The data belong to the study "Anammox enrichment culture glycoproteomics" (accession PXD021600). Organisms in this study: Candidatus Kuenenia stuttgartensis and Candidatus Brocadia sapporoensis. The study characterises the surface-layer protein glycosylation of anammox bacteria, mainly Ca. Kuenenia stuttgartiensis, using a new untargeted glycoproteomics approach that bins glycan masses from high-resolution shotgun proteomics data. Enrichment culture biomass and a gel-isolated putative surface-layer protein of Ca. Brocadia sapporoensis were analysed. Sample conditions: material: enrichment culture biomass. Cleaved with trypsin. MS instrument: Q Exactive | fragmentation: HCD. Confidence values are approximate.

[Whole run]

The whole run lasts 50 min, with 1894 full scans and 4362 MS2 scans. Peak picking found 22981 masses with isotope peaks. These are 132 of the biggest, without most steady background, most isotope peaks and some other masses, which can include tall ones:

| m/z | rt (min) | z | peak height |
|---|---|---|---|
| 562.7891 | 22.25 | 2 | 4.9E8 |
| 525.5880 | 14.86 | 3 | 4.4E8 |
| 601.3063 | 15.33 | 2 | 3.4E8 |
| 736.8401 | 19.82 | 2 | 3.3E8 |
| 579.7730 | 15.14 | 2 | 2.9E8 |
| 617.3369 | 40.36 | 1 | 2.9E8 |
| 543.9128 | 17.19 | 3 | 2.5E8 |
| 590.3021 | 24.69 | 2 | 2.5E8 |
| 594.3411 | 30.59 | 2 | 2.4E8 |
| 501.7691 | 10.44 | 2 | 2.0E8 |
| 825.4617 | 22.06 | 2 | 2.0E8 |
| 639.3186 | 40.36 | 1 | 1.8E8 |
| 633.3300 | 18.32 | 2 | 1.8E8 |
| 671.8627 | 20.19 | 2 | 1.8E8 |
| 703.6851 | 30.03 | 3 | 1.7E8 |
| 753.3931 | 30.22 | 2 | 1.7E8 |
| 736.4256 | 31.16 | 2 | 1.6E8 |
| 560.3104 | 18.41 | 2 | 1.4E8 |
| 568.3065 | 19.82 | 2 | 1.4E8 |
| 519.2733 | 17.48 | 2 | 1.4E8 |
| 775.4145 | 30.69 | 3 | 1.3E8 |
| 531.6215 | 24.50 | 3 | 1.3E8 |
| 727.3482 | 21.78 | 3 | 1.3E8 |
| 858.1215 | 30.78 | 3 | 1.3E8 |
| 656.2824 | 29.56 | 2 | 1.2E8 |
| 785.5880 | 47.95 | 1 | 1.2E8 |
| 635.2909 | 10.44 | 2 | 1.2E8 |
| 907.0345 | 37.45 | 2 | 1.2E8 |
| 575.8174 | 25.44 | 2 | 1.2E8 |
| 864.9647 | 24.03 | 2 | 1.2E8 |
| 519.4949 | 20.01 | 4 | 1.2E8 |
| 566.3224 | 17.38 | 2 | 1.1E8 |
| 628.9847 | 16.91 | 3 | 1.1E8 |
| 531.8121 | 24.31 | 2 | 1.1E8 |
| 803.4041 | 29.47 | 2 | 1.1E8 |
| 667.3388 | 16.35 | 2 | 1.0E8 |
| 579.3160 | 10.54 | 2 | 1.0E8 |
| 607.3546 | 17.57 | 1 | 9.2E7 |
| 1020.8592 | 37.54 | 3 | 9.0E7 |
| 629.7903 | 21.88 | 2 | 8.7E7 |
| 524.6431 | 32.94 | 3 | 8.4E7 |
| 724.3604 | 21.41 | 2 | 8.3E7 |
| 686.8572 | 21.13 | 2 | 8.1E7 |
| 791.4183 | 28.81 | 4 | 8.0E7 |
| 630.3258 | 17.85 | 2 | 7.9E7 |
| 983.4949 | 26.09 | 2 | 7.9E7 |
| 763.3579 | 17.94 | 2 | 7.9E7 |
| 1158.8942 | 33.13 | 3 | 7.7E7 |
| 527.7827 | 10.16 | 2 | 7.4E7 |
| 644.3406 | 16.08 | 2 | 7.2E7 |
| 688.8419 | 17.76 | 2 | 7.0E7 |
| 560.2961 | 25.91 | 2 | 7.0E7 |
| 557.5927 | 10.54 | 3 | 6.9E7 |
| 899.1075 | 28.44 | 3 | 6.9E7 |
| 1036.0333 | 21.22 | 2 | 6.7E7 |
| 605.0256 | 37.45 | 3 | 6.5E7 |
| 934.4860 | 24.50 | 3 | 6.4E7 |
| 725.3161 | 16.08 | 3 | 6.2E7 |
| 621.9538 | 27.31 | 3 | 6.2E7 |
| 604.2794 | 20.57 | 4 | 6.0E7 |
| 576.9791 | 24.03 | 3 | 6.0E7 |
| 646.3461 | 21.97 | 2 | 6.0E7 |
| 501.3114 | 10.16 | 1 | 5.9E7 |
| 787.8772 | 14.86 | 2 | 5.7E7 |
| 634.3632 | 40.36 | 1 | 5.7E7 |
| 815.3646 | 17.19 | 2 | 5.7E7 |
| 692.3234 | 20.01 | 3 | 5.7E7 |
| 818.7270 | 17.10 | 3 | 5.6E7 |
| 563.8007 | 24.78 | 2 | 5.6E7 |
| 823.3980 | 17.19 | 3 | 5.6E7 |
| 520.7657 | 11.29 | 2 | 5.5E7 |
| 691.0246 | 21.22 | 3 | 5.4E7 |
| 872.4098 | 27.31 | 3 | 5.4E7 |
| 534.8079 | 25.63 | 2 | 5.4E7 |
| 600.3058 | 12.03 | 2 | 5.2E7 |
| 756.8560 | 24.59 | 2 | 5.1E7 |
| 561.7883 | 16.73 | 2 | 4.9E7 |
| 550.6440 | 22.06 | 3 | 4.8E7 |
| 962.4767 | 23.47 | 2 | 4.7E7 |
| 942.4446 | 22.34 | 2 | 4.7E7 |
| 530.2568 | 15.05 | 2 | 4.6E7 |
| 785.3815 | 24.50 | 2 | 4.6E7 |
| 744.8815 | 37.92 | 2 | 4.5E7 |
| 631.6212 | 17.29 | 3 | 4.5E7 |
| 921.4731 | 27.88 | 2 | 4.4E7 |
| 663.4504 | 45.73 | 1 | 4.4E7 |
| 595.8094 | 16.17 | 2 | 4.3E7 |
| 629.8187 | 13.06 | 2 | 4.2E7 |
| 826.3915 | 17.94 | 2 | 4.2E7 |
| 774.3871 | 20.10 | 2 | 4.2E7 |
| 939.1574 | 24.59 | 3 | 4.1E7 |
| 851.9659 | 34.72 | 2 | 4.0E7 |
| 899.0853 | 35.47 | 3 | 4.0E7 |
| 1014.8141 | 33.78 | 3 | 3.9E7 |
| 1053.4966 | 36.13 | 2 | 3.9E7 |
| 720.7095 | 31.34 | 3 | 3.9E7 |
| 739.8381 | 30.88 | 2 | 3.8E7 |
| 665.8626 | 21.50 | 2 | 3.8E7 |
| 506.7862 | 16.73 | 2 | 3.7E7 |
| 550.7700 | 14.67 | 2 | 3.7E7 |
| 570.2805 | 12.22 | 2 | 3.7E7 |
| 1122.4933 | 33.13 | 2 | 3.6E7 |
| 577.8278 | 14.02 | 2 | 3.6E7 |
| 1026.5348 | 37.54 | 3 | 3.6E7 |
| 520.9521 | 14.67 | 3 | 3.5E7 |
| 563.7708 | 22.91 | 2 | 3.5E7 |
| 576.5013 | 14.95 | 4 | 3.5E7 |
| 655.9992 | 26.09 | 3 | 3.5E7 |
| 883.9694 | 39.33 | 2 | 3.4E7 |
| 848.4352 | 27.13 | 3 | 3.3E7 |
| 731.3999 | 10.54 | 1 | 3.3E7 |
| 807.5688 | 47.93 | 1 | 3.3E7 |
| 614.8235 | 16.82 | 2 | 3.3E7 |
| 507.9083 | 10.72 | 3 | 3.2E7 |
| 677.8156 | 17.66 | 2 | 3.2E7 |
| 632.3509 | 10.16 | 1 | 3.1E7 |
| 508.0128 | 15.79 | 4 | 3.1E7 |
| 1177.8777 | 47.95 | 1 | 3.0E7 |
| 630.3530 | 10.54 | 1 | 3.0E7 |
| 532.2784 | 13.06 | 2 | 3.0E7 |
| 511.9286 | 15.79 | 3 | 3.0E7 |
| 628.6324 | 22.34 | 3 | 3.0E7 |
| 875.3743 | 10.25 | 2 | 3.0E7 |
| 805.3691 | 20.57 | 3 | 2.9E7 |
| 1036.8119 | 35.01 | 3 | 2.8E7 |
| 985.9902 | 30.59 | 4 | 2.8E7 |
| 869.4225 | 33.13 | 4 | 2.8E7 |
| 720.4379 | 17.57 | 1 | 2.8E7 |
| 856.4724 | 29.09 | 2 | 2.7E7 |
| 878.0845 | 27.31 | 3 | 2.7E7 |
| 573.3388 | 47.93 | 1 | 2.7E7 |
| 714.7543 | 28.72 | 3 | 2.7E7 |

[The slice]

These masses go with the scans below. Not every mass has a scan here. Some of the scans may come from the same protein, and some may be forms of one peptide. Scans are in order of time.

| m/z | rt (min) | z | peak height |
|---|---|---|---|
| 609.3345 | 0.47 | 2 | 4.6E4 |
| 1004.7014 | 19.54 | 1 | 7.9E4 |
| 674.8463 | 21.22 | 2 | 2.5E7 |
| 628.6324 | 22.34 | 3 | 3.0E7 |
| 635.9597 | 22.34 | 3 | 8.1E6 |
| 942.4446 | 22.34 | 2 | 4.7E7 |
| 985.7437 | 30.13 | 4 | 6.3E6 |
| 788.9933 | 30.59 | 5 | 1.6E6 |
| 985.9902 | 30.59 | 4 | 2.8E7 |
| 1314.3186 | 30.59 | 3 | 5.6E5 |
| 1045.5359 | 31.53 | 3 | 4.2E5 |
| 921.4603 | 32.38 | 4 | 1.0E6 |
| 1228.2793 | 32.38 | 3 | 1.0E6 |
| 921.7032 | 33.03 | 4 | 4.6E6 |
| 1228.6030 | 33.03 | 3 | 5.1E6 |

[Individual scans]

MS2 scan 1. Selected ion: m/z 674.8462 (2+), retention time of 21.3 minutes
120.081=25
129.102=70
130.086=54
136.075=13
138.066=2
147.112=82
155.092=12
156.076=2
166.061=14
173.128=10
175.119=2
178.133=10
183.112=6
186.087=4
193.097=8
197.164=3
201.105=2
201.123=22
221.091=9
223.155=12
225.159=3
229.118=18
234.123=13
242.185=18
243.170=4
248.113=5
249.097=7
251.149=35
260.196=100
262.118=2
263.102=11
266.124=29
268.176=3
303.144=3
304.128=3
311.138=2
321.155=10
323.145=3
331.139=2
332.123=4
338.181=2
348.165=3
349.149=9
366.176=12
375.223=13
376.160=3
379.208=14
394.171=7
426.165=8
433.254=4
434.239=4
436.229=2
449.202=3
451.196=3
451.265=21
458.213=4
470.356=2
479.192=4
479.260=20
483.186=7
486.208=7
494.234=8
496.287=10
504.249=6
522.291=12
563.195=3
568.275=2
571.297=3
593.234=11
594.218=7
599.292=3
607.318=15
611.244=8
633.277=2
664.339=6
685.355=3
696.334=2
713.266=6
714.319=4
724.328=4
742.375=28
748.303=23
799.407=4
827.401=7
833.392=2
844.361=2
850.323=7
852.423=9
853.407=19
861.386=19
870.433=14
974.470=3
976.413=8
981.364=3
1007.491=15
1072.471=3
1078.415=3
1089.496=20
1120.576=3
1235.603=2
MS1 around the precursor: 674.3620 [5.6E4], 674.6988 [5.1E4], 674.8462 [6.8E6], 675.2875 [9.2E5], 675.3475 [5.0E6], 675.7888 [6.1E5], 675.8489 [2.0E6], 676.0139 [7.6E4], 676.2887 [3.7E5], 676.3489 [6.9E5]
Candidate: IDIHQGYFDLK
How sure: confident
Close rivals: none close
Protein: Putative outer membrane protein (OMP) (KSMBR1_1628, Q1PZX1, Kuenenia stuttgartiensis)
Annotated peaks:
- Imm-F, 120.081
- y1-H2O, 129.102
- y1-NH3, 130.086
- Imm-Y, 136.075
- y1, 147.112
- int(QG), 186.087
- int(GY-CO), 193.097
- a2, 201.123
- int(GY), 221.091
- int(IH-CO), 223.155
- b2, 229.118
- y2-H2O, 242.185
- y2-NH3, 243.170
- int(IH), 251.149
- y2, 260.196
- int(FD), 263.102
- int(HQ), 266.124
- int(YF), 311.138
- int(HQG), 323.145
- int(QGY), 349.149
- int(DIH), 366.176
- y3, 375.223
- int(IHQ), 379.208
- int(YFD), 426.165
- int(IHQG), 436.229
- a4, 451.265
- b4, 479.260
- int(GYFD), 483.186
- int(HQGY), 486.208
- int(DIHQ), 494.234
- y8(2+), 504.249
- y4, 522.291
- b5, 607.318
- b6, 664.339
- y5, 685.355
- y6, 742.375
- a7, 799.407
- b7, 827.401
- y7-H2O, 852.423
- y7-NH3, 853.407
- y7, 870.433
- b8, 974.470
- y8, 1007.491
- b9-NH3, 1072.471
- b9, 1089.496
- y9, 1120.576
- y10, 1235.603

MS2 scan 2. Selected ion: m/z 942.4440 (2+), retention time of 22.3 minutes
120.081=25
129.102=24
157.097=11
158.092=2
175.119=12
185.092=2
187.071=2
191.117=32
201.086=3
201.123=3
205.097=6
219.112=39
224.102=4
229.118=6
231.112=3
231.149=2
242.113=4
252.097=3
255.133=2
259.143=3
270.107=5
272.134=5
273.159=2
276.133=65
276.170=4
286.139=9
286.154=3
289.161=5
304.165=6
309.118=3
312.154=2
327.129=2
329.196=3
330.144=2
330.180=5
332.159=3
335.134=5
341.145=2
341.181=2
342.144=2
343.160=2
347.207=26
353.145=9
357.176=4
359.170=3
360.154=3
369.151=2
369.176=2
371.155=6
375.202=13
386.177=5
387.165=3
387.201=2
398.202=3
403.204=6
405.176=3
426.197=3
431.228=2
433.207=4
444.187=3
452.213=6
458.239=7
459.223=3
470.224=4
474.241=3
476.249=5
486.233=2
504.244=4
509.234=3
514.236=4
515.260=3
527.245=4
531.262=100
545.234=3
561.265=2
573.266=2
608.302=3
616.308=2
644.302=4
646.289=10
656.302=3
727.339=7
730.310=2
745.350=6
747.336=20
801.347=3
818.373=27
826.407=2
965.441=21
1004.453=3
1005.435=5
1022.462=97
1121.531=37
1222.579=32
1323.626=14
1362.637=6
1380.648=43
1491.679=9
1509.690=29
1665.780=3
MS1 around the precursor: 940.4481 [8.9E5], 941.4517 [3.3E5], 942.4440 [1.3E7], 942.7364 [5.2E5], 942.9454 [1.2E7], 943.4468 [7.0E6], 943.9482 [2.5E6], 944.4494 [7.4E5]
Candidate: AFGVEGTTVGFATDGANNR
How sure: confident
Close rivals: none close
Protein: Putative outer membrane protein (OMP) (KSMBR1_1628, Q1PZX1, Kuenenia stuttgartiensis)
Annotated peaks:
- Imm-F, 120.081
- int(GV-CO), 129.102
- int(GV), 157.097
- y1-NH3, 158.092
- y1, 175.119
- int(EG), 187.071
- a2, 191.117
- int(TV), 201.123
- int(FG), 205.097
- b2, 219.112
- int(VE), 229.118
- y2-NH3, 272.134
- b3, 276.133
- int(GVE), 286.139
- y2, 289.161
- int(FGV), 304.165
- int(GVEG), 343.160
- a4, 347.207
- b4, 375.202
- y3-NH3, 386.177
- y3, 403.204
- int(FGVE), 433.207
- y4, 474.241
- a5, 476.249
- b5-H2O, 486.233
- b5, 504.244
- y5-NH3, 514.236
- y5, 531.262
- b6, 561.265
- b7-H2O, 644.302
- y6, 646.289
- y7-NH3, 730.310
- b8-H2O, 745.350
- y7, 747.336
- y8-NH3, 801.347
- y8, 818.373
- y9, 965.441
- y10-H2O, 1004.453
- y10-NH3, 1005.435
- y10, 1022.462
- y11, 1121.531
- y12, 1222.579
- y13, 1323.626
- y14-H2O, 1362.637
- y14, 1380.648
- y15-H2O, 1491.679
- y15, 1509.690
- y17, 1665.780

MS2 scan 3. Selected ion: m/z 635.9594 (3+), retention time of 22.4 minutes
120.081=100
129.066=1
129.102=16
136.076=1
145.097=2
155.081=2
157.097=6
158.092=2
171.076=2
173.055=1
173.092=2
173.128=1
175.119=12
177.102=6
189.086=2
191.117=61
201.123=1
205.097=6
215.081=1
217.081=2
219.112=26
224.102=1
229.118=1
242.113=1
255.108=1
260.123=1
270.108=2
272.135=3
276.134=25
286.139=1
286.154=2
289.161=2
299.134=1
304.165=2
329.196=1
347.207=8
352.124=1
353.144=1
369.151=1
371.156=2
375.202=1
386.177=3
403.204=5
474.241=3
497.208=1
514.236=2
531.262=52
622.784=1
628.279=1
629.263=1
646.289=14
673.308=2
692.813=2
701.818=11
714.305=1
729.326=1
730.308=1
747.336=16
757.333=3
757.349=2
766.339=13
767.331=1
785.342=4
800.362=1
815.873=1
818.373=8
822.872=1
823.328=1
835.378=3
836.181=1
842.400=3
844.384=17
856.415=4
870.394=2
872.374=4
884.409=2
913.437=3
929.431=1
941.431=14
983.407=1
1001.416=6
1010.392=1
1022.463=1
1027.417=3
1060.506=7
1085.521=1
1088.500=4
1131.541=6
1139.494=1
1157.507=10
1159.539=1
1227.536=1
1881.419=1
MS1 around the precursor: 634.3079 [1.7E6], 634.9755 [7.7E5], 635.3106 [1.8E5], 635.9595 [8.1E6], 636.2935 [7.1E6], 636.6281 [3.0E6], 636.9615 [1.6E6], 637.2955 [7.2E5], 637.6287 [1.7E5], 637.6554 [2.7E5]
Candidate: not identified

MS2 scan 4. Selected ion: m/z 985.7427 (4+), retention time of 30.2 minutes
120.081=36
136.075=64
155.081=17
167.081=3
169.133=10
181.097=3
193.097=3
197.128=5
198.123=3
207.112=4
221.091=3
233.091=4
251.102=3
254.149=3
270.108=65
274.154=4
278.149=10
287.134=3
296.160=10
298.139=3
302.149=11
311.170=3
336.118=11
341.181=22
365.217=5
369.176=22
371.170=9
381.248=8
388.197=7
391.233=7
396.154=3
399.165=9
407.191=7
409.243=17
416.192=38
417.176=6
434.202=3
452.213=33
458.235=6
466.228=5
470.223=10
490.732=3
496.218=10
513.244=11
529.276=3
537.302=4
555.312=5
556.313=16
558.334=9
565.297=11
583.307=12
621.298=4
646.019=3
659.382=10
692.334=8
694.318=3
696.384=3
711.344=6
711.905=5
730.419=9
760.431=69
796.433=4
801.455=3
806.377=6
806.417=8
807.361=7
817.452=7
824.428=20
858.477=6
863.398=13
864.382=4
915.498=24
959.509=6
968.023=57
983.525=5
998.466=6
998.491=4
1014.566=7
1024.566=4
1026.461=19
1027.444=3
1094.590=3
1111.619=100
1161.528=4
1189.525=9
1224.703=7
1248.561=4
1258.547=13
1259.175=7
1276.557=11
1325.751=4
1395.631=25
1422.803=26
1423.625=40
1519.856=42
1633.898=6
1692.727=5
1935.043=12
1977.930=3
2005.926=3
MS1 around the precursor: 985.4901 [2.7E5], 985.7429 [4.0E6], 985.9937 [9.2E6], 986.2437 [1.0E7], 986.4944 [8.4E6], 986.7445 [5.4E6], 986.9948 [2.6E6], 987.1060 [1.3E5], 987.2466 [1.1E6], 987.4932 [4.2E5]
Candidate: TRAEYANGYYSFPGDVTLPGFNPPTIPVGGAATGTRPK
How sure: confident
Close rivals: none close
Protein: Putative outer membrane protein (OMP) (KSMBR1_1628, Q1PZX1, Kuenenia stuttgartiensis)
Annotated peaks:
- Imm-F, 120.081
- Imm-Y, 136.075
- int(PG), 155.081
- int(PV-CO), 169.133
- int(GY-CO), 193.097
- int(PV), 197.128
- int(GY), 221.091
- int(YS-H2O), 233.091
- int(YS), 251.102
- int(PVG), 254.149
- int(PGD), 270.108
- int(PPT-H2O), 278.149
- int(PPT), 296.160
- b5-H2O(2+), 302.149
- int(PVGG), 311.170
- int(PGDV), 369.176
- int(PPTI), 409.243
- int(PGFN), 416.192
- int(FPGD), 417.176
- b4, 458.235
- int(PGDVT), 470.223
- int(PGFNP), 513.244
- y12(2+), 556.313
- y5, 558.334
- int(PGDVTL), 583.307
- b5, 621.298
- y6, 659.382
- b6, 692.334
- y15(2+), 711.905
- y7, 730.419
- y16(2+), 760.431
- y8, 801.455
- b7, 806.377
- y17(2+), 817.452
- y9, 858.477
- b8, 863.398
- y10, 915.498
- y20-NH3(2+), 959.509
- y20(2+), 968.023
- a9, 998.466
- y11, 1014.566
- y21(2+), 1024.566
- b9, 1026.461
- y12-NH3, 1094.590
- y12, 1111.619
- a10, 1161.528
- b10, 1189.525
- y13, 1224.703
- a11, 1248.561
- b11-H2O, 1258.547
- y26(2+), 1259.175
- b11, 1276.557
- y14, 1325.751
- a12, 1395.631
- y15, 1422.803
- b12, 1423.625
- y16, 1519.856
- y17, 1633.898
- b15, 1692.727
- y20, 1935.043
- a18, 1977.930
- b18, 2005.926

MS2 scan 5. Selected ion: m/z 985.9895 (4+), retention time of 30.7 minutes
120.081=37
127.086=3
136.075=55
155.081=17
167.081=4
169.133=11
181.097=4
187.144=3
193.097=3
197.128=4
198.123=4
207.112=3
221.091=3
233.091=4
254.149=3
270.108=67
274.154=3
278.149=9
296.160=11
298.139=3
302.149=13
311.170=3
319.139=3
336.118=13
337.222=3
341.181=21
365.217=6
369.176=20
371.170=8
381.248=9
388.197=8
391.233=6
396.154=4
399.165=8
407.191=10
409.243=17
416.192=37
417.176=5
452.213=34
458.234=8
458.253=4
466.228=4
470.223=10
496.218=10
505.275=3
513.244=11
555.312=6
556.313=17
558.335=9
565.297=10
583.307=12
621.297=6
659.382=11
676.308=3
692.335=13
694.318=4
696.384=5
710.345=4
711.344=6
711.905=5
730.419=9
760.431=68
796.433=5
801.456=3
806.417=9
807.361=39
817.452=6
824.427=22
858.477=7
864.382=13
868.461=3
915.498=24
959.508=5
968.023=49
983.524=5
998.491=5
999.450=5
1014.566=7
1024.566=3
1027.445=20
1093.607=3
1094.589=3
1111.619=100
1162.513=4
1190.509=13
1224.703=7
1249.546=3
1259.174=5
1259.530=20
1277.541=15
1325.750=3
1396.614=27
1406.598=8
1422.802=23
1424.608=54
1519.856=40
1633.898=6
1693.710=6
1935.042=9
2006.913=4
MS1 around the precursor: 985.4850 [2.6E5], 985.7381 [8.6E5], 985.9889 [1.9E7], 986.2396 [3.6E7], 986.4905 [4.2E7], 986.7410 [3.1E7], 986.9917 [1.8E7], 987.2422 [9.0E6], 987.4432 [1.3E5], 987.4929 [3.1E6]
Relative to scan 4, the neutral mass is about 0.99 Da heavier. Recurring here: scan 4's y16, y16(2+), y17, y17(2+), y20, y20(2+), y21(2+) and y26(2+). Moved by the same mass: that scan's b7 to 807.361, b8 to 864.382, b9 to 1027.445, b10 to 1190.509, b11 to 1277.541.
Candidate: TRAEYAN(deam)GYYSFPGDVTLPGFNPPTIPVGGAATGTRPK
How sure: confident
Close rivals: none close
Protein: Putative outer membrane protein (OMP) (KSMBR1_1628, Q1PZX1, Kuenenia stuttgartiensis)
Annotated peaks:
- Imm-F, 120.081
- int(PG-CO), 127.086
- Imm-Y, 136.075
- int(PG), 155.081
- int(PV-CO), 169.133
- int(GY-CO), 193.097
- int(PV), 197.128
- int(GY), 221.091
- int(PVG), 254.149
- int(PGD), 270.108
- int(PPT-H2O), 278.149
- int(PPT), 296.160
- b5-H2O(2+), 302.149
- int(PVGG), 311.170
- int(GFN), 319.139
- int(N(deam)GY), 336.118
- int(PGDV), 369.176
- int(PPTI), 409.243
- int(PGFN), 416.192
- int(FPGD), 417.176
- b4, 458.234
- y10(2+), 458.253
- int(PGDVT), 470.223
- int(PGFNP), 513.244
- y12(2+), 556.313
- y5, 558.335
- int(PGDVTL), 583.307
- b5, 621.297
- y6, 659.382
- b6, 692.335
- y15(2+), 711.905
- y7, 730.419
- y16(2+), 760.431
- y8, 801.456
- b7, 807.361
- y17(2+), 817.452
- y9, 858.477
- b8, 864.382
- y10, 915.498
- y20-NH3(2+), 959.508
- y20(2+), 968.023
- a9, 999.450
- y11, 1014.566
- y21(2+), 1024.566
- b9, 1027.445
- y12-H2O, 1093.607
- y12-NH3, 1094.589
- y12, 1111.619
- a10, 1162.513
- b10, 1190.509
- y13, 1224.703
- a11, 1249.546
- y26(2+), 1259.174
- b11-H2O, 1259.530
- b11, 1277.541
- y14, 1325.750
- a12, 1396.614
- b12-H2O, 1406.598
- y15, 1422.802
- b12, 1424.608
- y16, 1519.856
- y17, 1633.898
- b15, 1693.710
- y20, 1935.042
- b18, 2006.913

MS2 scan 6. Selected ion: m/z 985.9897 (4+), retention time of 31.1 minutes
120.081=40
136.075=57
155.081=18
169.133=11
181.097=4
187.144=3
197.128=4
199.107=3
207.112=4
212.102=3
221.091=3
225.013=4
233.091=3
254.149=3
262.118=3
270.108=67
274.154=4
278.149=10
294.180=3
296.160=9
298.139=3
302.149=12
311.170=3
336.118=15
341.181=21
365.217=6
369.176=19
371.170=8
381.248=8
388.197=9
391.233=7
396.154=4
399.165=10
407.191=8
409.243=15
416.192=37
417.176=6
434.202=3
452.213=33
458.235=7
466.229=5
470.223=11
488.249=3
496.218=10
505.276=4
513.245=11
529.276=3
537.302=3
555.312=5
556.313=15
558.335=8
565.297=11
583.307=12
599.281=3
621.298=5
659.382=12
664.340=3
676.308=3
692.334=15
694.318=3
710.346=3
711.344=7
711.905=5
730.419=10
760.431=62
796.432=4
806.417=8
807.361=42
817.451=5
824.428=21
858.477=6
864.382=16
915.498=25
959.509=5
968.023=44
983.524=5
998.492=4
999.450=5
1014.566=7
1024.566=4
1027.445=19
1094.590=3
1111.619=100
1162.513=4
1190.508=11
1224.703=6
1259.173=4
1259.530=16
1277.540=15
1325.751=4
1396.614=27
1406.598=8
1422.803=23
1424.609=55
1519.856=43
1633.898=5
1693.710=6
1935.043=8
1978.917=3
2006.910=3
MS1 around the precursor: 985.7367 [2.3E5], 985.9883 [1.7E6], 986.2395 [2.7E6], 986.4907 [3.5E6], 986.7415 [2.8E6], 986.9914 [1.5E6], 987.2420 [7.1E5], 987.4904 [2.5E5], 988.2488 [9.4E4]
The same precursor as scan 5 and at about the same time. Recurring here: scan 5's y16, y16(2+), y17, y17(2+), y20, y20(2+), y21(2+) and y26(2+).
Candidate: TRAEYAN(deam)GYYSFPGDVTLPGFNPPTIPVGGAATGTRPK
How sure: confident
Close rivals: none close
Protein: Putative outer membrane protein (OMP) (KSMBR1_1628, Q1PZX1, Kuenenia stuttgartiensis)
Annotated peaks:
- Imm-F, 120.081
- Imm-Y, 136.075
- int(PG), 155.081
- int(PV-CO), 169.133
- int(PT-H2O), 181.097
- int(PV), 197.128
- int(PT), 199.107
- int(NP), 212.102
- int(GY), 221.091
- int(PVG), 254.149
- int(FN), 262.118
- int(PGD), 270.108
- int(PPT-H2O), 278.149
- int(PPT), 296.160
- b5-H2O(2+), 302.149
- int(PVGG), 311.170
- int(N(deam)GY), 336.118
- int(PGDV), 369.176
- int(PPTI), 409.243
- int(PGFN), 416.192
- int(FPGD), 417.176
- b4, 458.235
- int(PGDVT), 470.223
- int(PGFNP), 513.245
- y12(2+), 556.313
- y5, 558.335
- int(PGDVTL), 583.307
- b5, 621.298
- y6, 659.382
- a6, 664.340
- b6, 692.334
- y15(2+), 711.905
- y7, 730.419
- y16(2+), 760.431
- b7, 807.361
- y17(2+), 817.451
- y9, 858.477
- b8, 864.382
- y10, 915.498
- y20-NH3(2+), 959.509
- y20(2+), 968.023
- a9, 999.450
- y11, 1014.566
- y21(2+), 1024.566
- b9, 1027.445
- y12-NH3, 1094.590
- y12, 1111.619
- a10, 1162.513
- b10, 1190.508
- y13, 1224.703
- y26(2+), 1259.173
- b11-H2O, 1259.530
- b11, 1277.540
- y14, 1325.751
- a12, 1396.614
- b12-H2O, 1406.598
- y15, 1422.803
- b12, 1424.609
- y16, 1519.856
- y17, 1633.898
- b15, 1693.710
- y20, 1935.043
- a18, 1978.917
- b18, 2006.910

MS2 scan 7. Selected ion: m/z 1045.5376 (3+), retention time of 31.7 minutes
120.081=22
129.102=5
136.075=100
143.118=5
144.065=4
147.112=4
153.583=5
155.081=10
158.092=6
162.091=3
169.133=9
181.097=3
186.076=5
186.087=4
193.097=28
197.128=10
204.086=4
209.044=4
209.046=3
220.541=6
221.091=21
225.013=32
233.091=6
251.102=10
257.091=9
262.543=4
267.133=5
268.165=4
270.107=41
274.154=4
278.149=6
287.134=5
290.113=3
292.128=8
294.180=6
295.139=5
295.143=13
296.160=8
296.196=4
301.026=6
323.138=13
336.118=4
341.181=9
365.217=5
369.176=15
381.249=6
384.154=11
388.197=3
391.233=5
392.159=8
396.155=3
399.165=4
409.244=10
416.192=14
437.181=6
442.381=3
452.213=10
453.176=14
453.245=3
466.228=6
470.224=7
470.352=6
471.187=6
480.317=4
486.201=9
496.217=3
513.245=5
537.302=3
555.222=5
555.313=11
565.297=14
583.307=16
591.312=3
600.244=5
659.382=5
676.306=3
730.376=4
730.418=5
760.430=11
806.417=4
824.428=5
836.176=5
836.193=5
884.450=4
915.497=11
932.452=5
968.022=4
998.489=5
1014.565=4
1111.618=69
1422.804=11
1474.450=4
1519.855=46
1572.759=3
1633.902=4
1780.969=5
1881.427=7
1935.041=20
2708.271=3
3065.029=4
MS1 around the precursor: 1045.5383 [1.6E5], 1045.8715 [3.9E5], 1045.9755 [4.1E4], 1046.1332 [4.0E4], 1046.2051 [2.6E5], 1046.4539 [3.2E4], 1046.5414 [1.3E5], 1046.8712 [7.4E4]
Compared with scan 4, the neutral mass is about 805.35 Da lighter. The peaks in common include that scan's y11, y12, y15, y16, y16(2+), y17, y20 and y20(2+).
Candidate: GYYSFPGDVTLPGFNPPTIPVGGAATGTRPK
How sure: fairly confident
Close rivals: none close
Protein: Putative outer membrane protein (OMP) (KSMBR1_1628, Q1PZX1, Kuenenia stuttgartiensis)
Annotated peaks:
- Imm-F, 120.081
- y1-H2O, 129.102
- Imm-Y, 136.075
- y1, 147.112
- int(PG), 155.081
- int(PV-CO), 169.133
- int(GGA), 186.087
- a2, 193.097
- int(PV), 197.128
- b2, 221.091
- int(YS-H2O), 233.091
- int(YS), 251.102
- int(LPG), 268.165
- int(PGD), 270.107
- int(PPT-H2O), 278.149
- int(PPT), 296.160
- int(PGDV), 369.176
- b3, 384.154
- int(PPTI), 409.244
- int(PGFN), 416.192
- b4-H2O, 453.176
- int(PVGGAA), 453.245
- int(PGDVT), 470.224
- b4, 471.187
- int(PGFNP), 513.245
- int(PGDVTL), 583.307
- b5-H2O, 600.244
- y6, 659.382
- y7, 730.418
- y16(2+), 760.430
- y10, 915.497
- y20(2+), 968.022
- y11, 1014.565
- y12, 1111.618
- y15, 1422.804
- y16, 1519.855
- y17, 1633.902
- y18, 1780.969
- y20, 1935.041

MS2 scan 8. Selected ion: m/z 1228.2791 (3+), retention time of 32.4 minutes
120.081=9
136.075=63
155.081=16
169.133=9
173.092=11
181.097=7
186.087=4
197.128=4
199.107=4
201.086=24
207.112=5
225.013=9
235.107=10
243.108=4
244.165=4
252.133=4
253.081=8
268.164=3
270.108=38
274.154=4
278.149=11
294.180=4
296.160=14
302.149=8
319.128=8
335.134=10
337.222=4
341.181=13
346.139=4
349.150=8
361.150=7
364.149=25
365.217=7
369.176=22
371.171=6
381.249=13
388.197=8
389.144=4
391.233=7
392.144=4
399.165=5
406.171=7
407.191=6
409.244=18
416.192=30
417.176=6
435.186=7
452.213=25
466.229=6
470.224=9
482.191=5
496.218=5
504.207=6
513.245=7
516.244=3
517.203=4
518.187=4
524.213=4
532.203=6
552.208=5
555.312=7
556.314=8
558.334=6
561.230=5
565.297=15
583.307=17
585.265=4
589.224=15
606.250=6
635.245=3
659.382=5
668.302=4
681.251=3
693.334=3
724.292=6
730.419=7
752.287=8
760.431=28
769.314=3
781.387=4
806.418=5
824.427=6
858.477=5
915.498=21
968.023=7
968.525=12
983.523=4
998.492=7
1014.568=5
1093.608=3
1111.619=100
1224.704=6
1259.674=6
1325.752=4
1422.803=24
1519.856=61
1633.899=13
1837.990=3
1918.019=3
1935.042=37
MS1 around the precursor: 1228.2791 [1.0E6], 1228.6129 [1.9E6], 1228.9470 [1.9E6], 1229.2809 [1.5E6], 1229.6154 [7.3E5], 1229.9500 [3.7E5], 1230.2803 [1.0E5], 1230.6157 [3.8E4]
Against scan 4, this peptide measures about 257.13 Da lighter. Recurring here: scan 4's y13, y14, y15, y16, y16(2+), y17, y20 and y20(2+).
Candidate: AEYANGYYSFPGDVTLPGFNPPTIPVGGAATGTRPK
How sure: confident
Close rivals: none close
Protein: Putative outer membrane protein (OMP) (KSMBR1_1628, Q1PZX1, Kuenenia stuttgartiensis)
Annotated peaks:
- Imm-F, 120.081
- Imm-Y, 136.075
- int(PG), 155.081
- int(PV-CO), 169.133
- a2, 173.092
- int(PT-H2O), 181.097
- int(AN), 186.087
- int(PV), 197.128
- int(PT), 199.107
- b2, 201.086
- int(YA-CO), 207.112
- int(YA), 235.107
- int(ANG), 243.108
- y2, 244.165
- int(LPG), 268.164
- int(PGD), 270.108
- int(PPT-H2O), 278.149
- int(PPT), 296.160
- int(FPG), 302.149
- int(NGY), 335.134
- b3-H2O, 346.139
- int(YAN), 349.150
- b3, 364.149
- int(PGDV), 369.176
- int(YANG), 406.171
- a4, 407.191
- int(PPTI), 409.244
- int(PGFN), 416.192
- b4-H2O, 417.176
- b4, 435.186
- int(PGDVT), 470.224
- int(PGFNP), 513.245
- b5-NH3, 532.203
- y12(2+), 556.314
- y5, 558.334
- int(YYSF), 561.230
- int(PGDVTL), 583.307
- b6-NH3, 589.224
- b6, 606.250
- y6, 659.382
- y7, 730.419
- b7-NH3, 752.287
- y16(2+), 760.431
- b7, 769.314
- y9, 858.477
- y10, 915.498
- y20(2+), 968.023
- y20(2+) 13C, 968.525
- y11, 1014.568
- y12-H2O, 1093.608
- y12, 1111.619
- y13, 1224.704
- y14, 1325.752
- y15, 1422.803
- y16, 1519.856
- y17, 1633.899
- y19, 1837.990
- y20-NH3, 1918.019
- y20, 1935.042

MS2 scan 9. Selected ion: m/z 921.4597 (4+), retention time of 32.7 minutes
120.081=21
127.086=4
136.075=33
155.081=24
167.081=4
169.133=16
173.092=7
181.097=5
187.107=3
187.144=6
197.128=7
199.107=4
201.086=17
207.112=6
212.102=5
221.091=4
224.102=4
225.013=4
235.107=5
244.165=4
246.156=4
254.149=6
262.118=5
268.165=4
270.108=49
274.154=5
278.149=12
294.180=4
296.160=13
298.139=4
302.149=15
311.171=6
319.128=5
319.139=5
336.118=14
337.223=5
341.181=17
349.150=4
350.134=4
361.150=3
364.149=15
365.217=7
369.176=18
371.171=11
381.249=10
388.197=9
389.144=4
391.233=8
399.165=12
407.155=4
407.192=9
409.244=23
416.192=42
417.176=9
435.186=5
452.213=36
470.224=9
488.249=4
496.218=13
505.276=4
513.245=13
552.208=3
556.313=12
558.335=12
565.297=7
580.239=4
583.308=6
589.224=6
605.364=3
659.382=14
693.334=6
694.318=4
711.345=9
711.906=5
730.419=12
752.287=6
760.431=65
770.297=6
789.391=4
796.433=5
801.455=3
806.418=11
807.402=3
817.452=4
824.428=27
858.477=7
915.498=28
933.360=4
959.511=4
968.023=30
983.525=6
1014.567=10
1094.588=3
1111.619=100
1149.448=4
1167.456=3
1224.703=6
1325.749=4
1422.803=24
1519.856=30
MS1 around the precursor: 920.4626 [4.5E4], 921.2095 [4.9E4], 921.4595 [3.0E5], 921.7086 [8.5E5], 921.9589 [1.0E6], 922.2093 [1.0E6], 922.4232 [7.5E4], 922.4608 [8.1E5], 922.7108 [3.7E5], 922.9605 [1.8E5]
The same neutral mass as scan 8, in a different charge state and at about the same time. Recurring here: that scan's y12, y12(2+), y13, y14, y15, y16, y16(2+) and y20(2+).
Candidate: AEYANGYYSFPGDVTLPGFNPPTIPVGGAATGTRPK
How sure: confident
Close rivals: none close
Protein: Putative outer membrane protein (OMP) (KSMBR1_1628, Q1PZX1, Kuenenia stuttgartiensis)
Annotated peaks:
- Imm-F, 120.081
- int(PG-CO), 127.086
- Imm-Y, 136.075
- int(PG), 155.081
- int(PV-CO), 169.133
- a2, 173.092
- int(PT-H2O), 181.097
- int(PV), 197.128
- int(PT), 199.107
- b2, 201.086
- int(YA-CO), 207.112
- int(NP), 212.102
- int(GY), 221.091
- int(YA), 235.107
- y2, 244.165
- int(PVG), 254.149
- int(FN), 262.118
- int(LPG), 268.165
- int(PGD), 270.108
- int(PPT-H2O), 278.149
- int(PPT), 296.160
- int(FPG), 302.149
- int(PVGG), 311.171
- int(GFN), 319.139
- int(YAN), 349.150
- b3, 364.149
- int(PGDV), 369.176
- a4, 407.192
- int(PPTI), 409.244
- int(PGFN), 416.192
- b4-H2O, 417.176
- b4, 435.186
- int(PGDVT), 470.224
- int(PGFNP), 513.245
- y12(2+), 556.313
- y5, 558.335
- int(PGDVTL), 583.308
- b6-NH3, 589.224
- int(PPTIPV), 605.364
- y6, 659.382
- y15(2+), 711.906
- y7, 730.419
- b7-NH3, 752.287
- y16(2+), 760.431
- y8, 801.455
- y17(2+), 817.452
- y9, 858.477
- y10, 915.498
- y20-NH3(2+), 959.511
- y20(2+), 968.023
- y11, 1014.567
- y12-NH3, 1094.588
- y12, 1111.619
- b10-NH3, 1149.448
- y13, 1224.703
- y14, 1325.749
- y15, 1422.803
- y16, 1519.856

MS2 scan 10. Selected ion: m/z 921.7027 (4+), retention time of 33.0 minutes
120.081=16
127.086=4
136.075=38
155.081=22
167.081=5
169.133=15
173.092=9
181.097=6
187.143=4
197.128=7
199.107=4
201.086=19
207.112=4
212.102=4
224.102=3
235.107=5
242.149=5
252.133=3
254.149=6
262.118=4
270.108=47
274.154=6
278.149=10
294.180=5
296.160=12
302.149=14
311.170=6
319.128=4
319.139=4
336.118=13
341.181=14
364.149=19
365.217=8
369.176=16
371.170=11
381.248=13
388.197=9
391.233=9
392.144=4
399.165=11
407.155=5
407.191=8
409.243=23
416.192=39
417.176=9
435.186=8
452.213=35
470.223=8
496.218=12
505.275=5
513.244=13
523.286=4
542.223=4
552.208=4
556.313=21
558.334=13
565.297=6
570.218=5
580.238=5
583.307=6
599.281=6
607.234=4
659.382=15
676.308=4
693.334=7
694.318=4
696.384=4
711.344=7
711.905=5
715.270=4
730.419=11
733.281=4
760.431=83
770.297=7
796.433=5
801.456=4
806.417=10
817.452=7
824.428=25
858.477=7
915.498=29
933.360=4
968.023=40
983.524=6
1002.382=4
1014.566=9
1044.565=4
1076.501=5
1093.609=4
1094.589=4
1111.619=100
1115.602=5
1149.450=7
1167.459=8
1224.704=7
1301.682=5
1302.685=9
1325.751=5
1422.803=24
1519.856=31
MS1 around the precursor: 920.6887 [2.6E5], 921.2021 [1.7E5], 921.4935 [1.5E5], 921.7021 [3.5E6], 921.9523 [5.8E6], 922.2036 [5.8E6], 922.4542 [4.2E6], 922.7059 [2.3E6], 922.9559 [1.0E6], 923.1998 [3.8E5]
Compared with scan 8, the neutral mass is about 0.97 Da heavier. The peaks in common include that scan's y12, y12(2+), y13, y14, y15, y16, y16(2+) and y20(2+). Shifted by that mass: that scan's b7 to 770.297.
Candidate: AEYAN(deam)GYYSFPGDVTLPGFNPPTIPVGGAATGTRPK
How sure: fairly confident
Close rivals: none close
Protein: Putative outer membrane protein (OMP) (KSMBR1_1628, Q1PZX1, Kuenenia stuttgartiensis)
Annotated peaks:
- Imm-F, 120.081
- int(PG-CO), 127.086
- Imm-Y, 136.075
- int(PG), 155.081
- int(PV-CO), 169.133
- a2, 173.092
- int(PT-H2O), 181.097
- int(PV), 197.128
- int(PT), 199.107
- b2, 201.086
- int(YA-CO), 207.112
- int(NP), 212.102
- int(YA), 235.107
- int(PVG), 254.149
- int(FN), 262.118
- int(PGD), 270.108
- int(PPT-H2O), 278.149
- int(PPT), 296.160
- int(FPG), 302.149
- int(PVGG), 311.170
- int(GFN), 319.139
- int(N(deam)GY), 336.118
- b3, 364.149
- int(PGDV), 369.176
- int(YAN(deam)G), 407.155
- a4, 407.191
- int(PPTI), 409.243
- int(PGFN), 416.192
- b4-H2O, 417.176
- b4, 435.186
- int(PGDVT), 470.223
- int(PGFNP), 513.244
- y12(2+), 556.313
- y5, 558.334
- int(PGDVTL), 583.307
- b6, 607.234
- y6, 659.382
- y15(2+), 711.905
- y7, 730.419
- y16(2+), 760.431
- b7, 770.297
- y8, 801.456
- y17(2+), 817.452
- y9, 858.477
- y10, 915.498
- b8, 933.360
- y20(2+), 968.023
- b9-H2O, 1002.382
- y11, 1014.566
- y12-H2O, 1093.609
- y12-NH3, 1094.589
- y12, 1111.619
- b10-H2O, 1149.450
- b10, 1167.459
- y13, 1224.704
- y14, 1325.751
- y15, 1422.803
- y16, 1519.856

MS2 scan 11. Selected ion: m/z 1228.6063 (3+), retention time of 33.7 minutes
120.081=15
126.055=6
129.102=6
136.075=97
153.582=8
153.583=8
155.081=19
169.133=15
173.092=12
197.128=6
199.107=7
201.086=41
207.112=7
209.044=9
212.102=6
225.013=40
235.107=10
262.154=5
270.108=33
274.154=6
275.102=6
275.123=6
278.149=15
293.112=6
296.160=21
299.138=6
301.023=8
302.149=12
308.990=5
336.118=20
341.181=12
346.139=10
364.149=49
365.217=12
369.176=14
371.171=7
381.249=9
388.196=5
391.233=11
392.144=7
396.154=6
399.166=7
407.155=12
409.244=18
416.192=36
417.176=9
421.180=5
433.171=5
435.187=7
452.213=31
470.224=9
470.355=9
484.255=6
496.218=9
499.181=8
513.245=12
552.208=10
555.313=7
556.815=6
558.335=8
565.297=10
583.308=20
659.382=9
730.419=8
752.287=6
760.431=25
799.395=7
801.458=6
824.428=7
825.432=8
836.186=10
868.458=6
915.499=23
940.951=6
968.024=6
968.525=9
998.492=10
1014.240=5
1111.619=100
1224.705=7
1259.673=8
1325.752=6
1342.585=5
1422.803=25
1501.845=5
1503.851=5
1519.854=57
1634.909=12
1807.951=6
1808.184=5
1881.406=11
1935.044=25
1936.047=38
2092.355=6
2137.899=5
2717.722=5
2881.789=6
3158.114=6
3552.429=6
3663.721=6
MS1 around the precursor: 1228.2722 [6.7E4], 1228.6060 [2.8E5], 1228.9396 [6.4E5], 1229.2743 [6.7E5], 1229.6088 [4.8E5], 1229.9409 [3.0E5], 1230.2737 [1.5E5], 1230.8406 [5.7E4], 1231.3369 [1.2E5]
Same neutral mass as scan 10, in a different charge state. A modification may sit on another residue here, which would move the fragments between the two sites. Recurring here: scan 10's y8, y10, y12, y13, y14, y15, y16 and y16(2+).
Candidate: AEYANGYYSFPGDVTLPGFN(deam)PPTIPVGGAATGTRPK
How sure: tentative
Close rivals: AEYAN(deam)GYYSFPGDVTLPGFNPPTIPVGGAATGTRPK - doubtful; AEYANGYYSFPGDVTLPGFNPPTIPVGGAATGTRPK at M+1 - doubtful
Protein: Putative outer membrane protein (OMP) (KSMBR1_1628, Q1PZX1, Kuenenia stuttgartiensis)
Annotated peaks (first sequence):
- Imm-F, 120.081
- y1-H2O, 129.102
- Imm-Y, 136.075
- int(PG), 155.081
- int(PV-CO), 169.133
- a2, 173.092
- int(PV), 197.128
- int(PT), 199.107
- b2, 201.086
- int(YA-CO), 207.112
- int(YA), 235.107
- int(PGD), 270.108
- int(EY-H2O), 275.102
- int(PPT-H2O), 278.149
- int(EY), 293.112
- int(PPT), 296.160
- int(FPG), 302.149
- b3-H2O, 346.139
- b3, 364.149
- int(PGDV), 369.176
- int(PPTI), 409.244
- b4-H2O, 417.176
- b4, 435.187
- int(PGDVT), 470.224
- y5, 558.335
- int(PGDVTL), 583.308
- y6, 659.382
- y7, 730.419
- b7-NH3, 752.287
- y16(2+), 760.431
- y8, 801.458
- y10, 915.499
- y20(2+), 968.525
- y12, 1111.619
- y13, 1224.705
- y26(2+), 1259.673
- y14, 1325.752
- y15, 1422.803
- y16-H2O, 1501.845
- y16, 1519.854

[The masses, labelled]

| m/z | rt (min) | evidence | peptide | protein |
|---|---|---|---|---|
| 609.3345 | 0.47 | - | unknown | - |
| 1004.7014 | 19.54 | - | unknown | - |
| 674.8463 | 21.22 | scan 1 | IDIHQGYFDLK | Putative outer membrane protein (OMP) (Q1PZX1) |
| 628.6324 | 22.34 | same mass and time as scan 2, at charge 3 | AFGVEGTTVGFATDGANNR | Putative outer membrane protein (OMP) (Q1PZX1) |
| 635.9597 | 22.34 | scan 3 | unknown | - |
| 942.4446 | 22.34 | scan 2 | AFGVEGTTVGFATDGANNR | Putative outer membrane protein (OMP) (Q1PZX1) |
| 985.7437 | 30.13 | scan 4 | TRAEYANGYYSFPGDVTLPGFNPPTIPVGGAATGTRPK | Putative outer membrane protein (OMP) (Q1PZX1) |
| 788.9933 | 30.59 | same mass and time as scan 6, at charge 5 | TRAEYAN(deam)GYYSFPGDVTLPGFNPPTIPVGGAATGTRPK | Putative outer membrane protein (OMP) (Q1PZX1) |
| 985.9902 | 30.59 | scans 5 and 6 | TRAEYAN(deam)GYYSFPGDVTLPGFNPPTIPVGGAATGTRPK | Putative outer membrane protein (OMP) (Q1PZX1) |
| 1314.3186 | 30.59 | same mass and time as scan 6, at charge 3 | TRAEYAN(deam)GYYSFPGDVTLPGFNPPTIPVGGAATGTRPK | Putative outer membrane protein (OMP) (Q1PZX1) |
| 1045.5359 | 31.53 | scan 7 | GYYSFPGDVTLPGFNPPTIPVGGAATGTRPK | Putative outer membrane protein (OMP) (Q1PZX1) |
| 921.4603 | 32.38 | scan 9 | AEYANGYYSFPGDVTLPGFNPPTIPVGGAATGTRPK | Putative outer membrane protein (OMP) (Q1PZX1) |
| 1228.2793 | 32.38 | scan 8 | AEYANGYYSFPGDVTLPGFNPPTIPVGGAATGTRPK | Putative outer membrane protein (OMP) (Q1PZX1) |
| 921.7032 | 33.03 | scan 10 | AEYAN(deam)GYYSFPGDVTLPGFNPPTIPVGGAATGTRPK | Putative outer membrane protein (OMP) (Q1PZX1) |
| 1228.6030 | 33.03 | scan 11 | AEYANGYYSFPGDVTLPGFN(deam)PPTIPVGGAATGTRPK (modification uncertain) | Putative outer membrane protein (OMP) (Q1PZX1) |

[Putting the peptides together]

- Scans 1, 2, 4, 5, 6, 7, 8, 9, 10 and 11: 5 peptides of Putative outer membrane protein (OMP) (KSMBR1_1628, Q1PZX1, Kuenenia stuttgartiensis). These scans cover residues 125-162 and 197-226 of its 556 residues.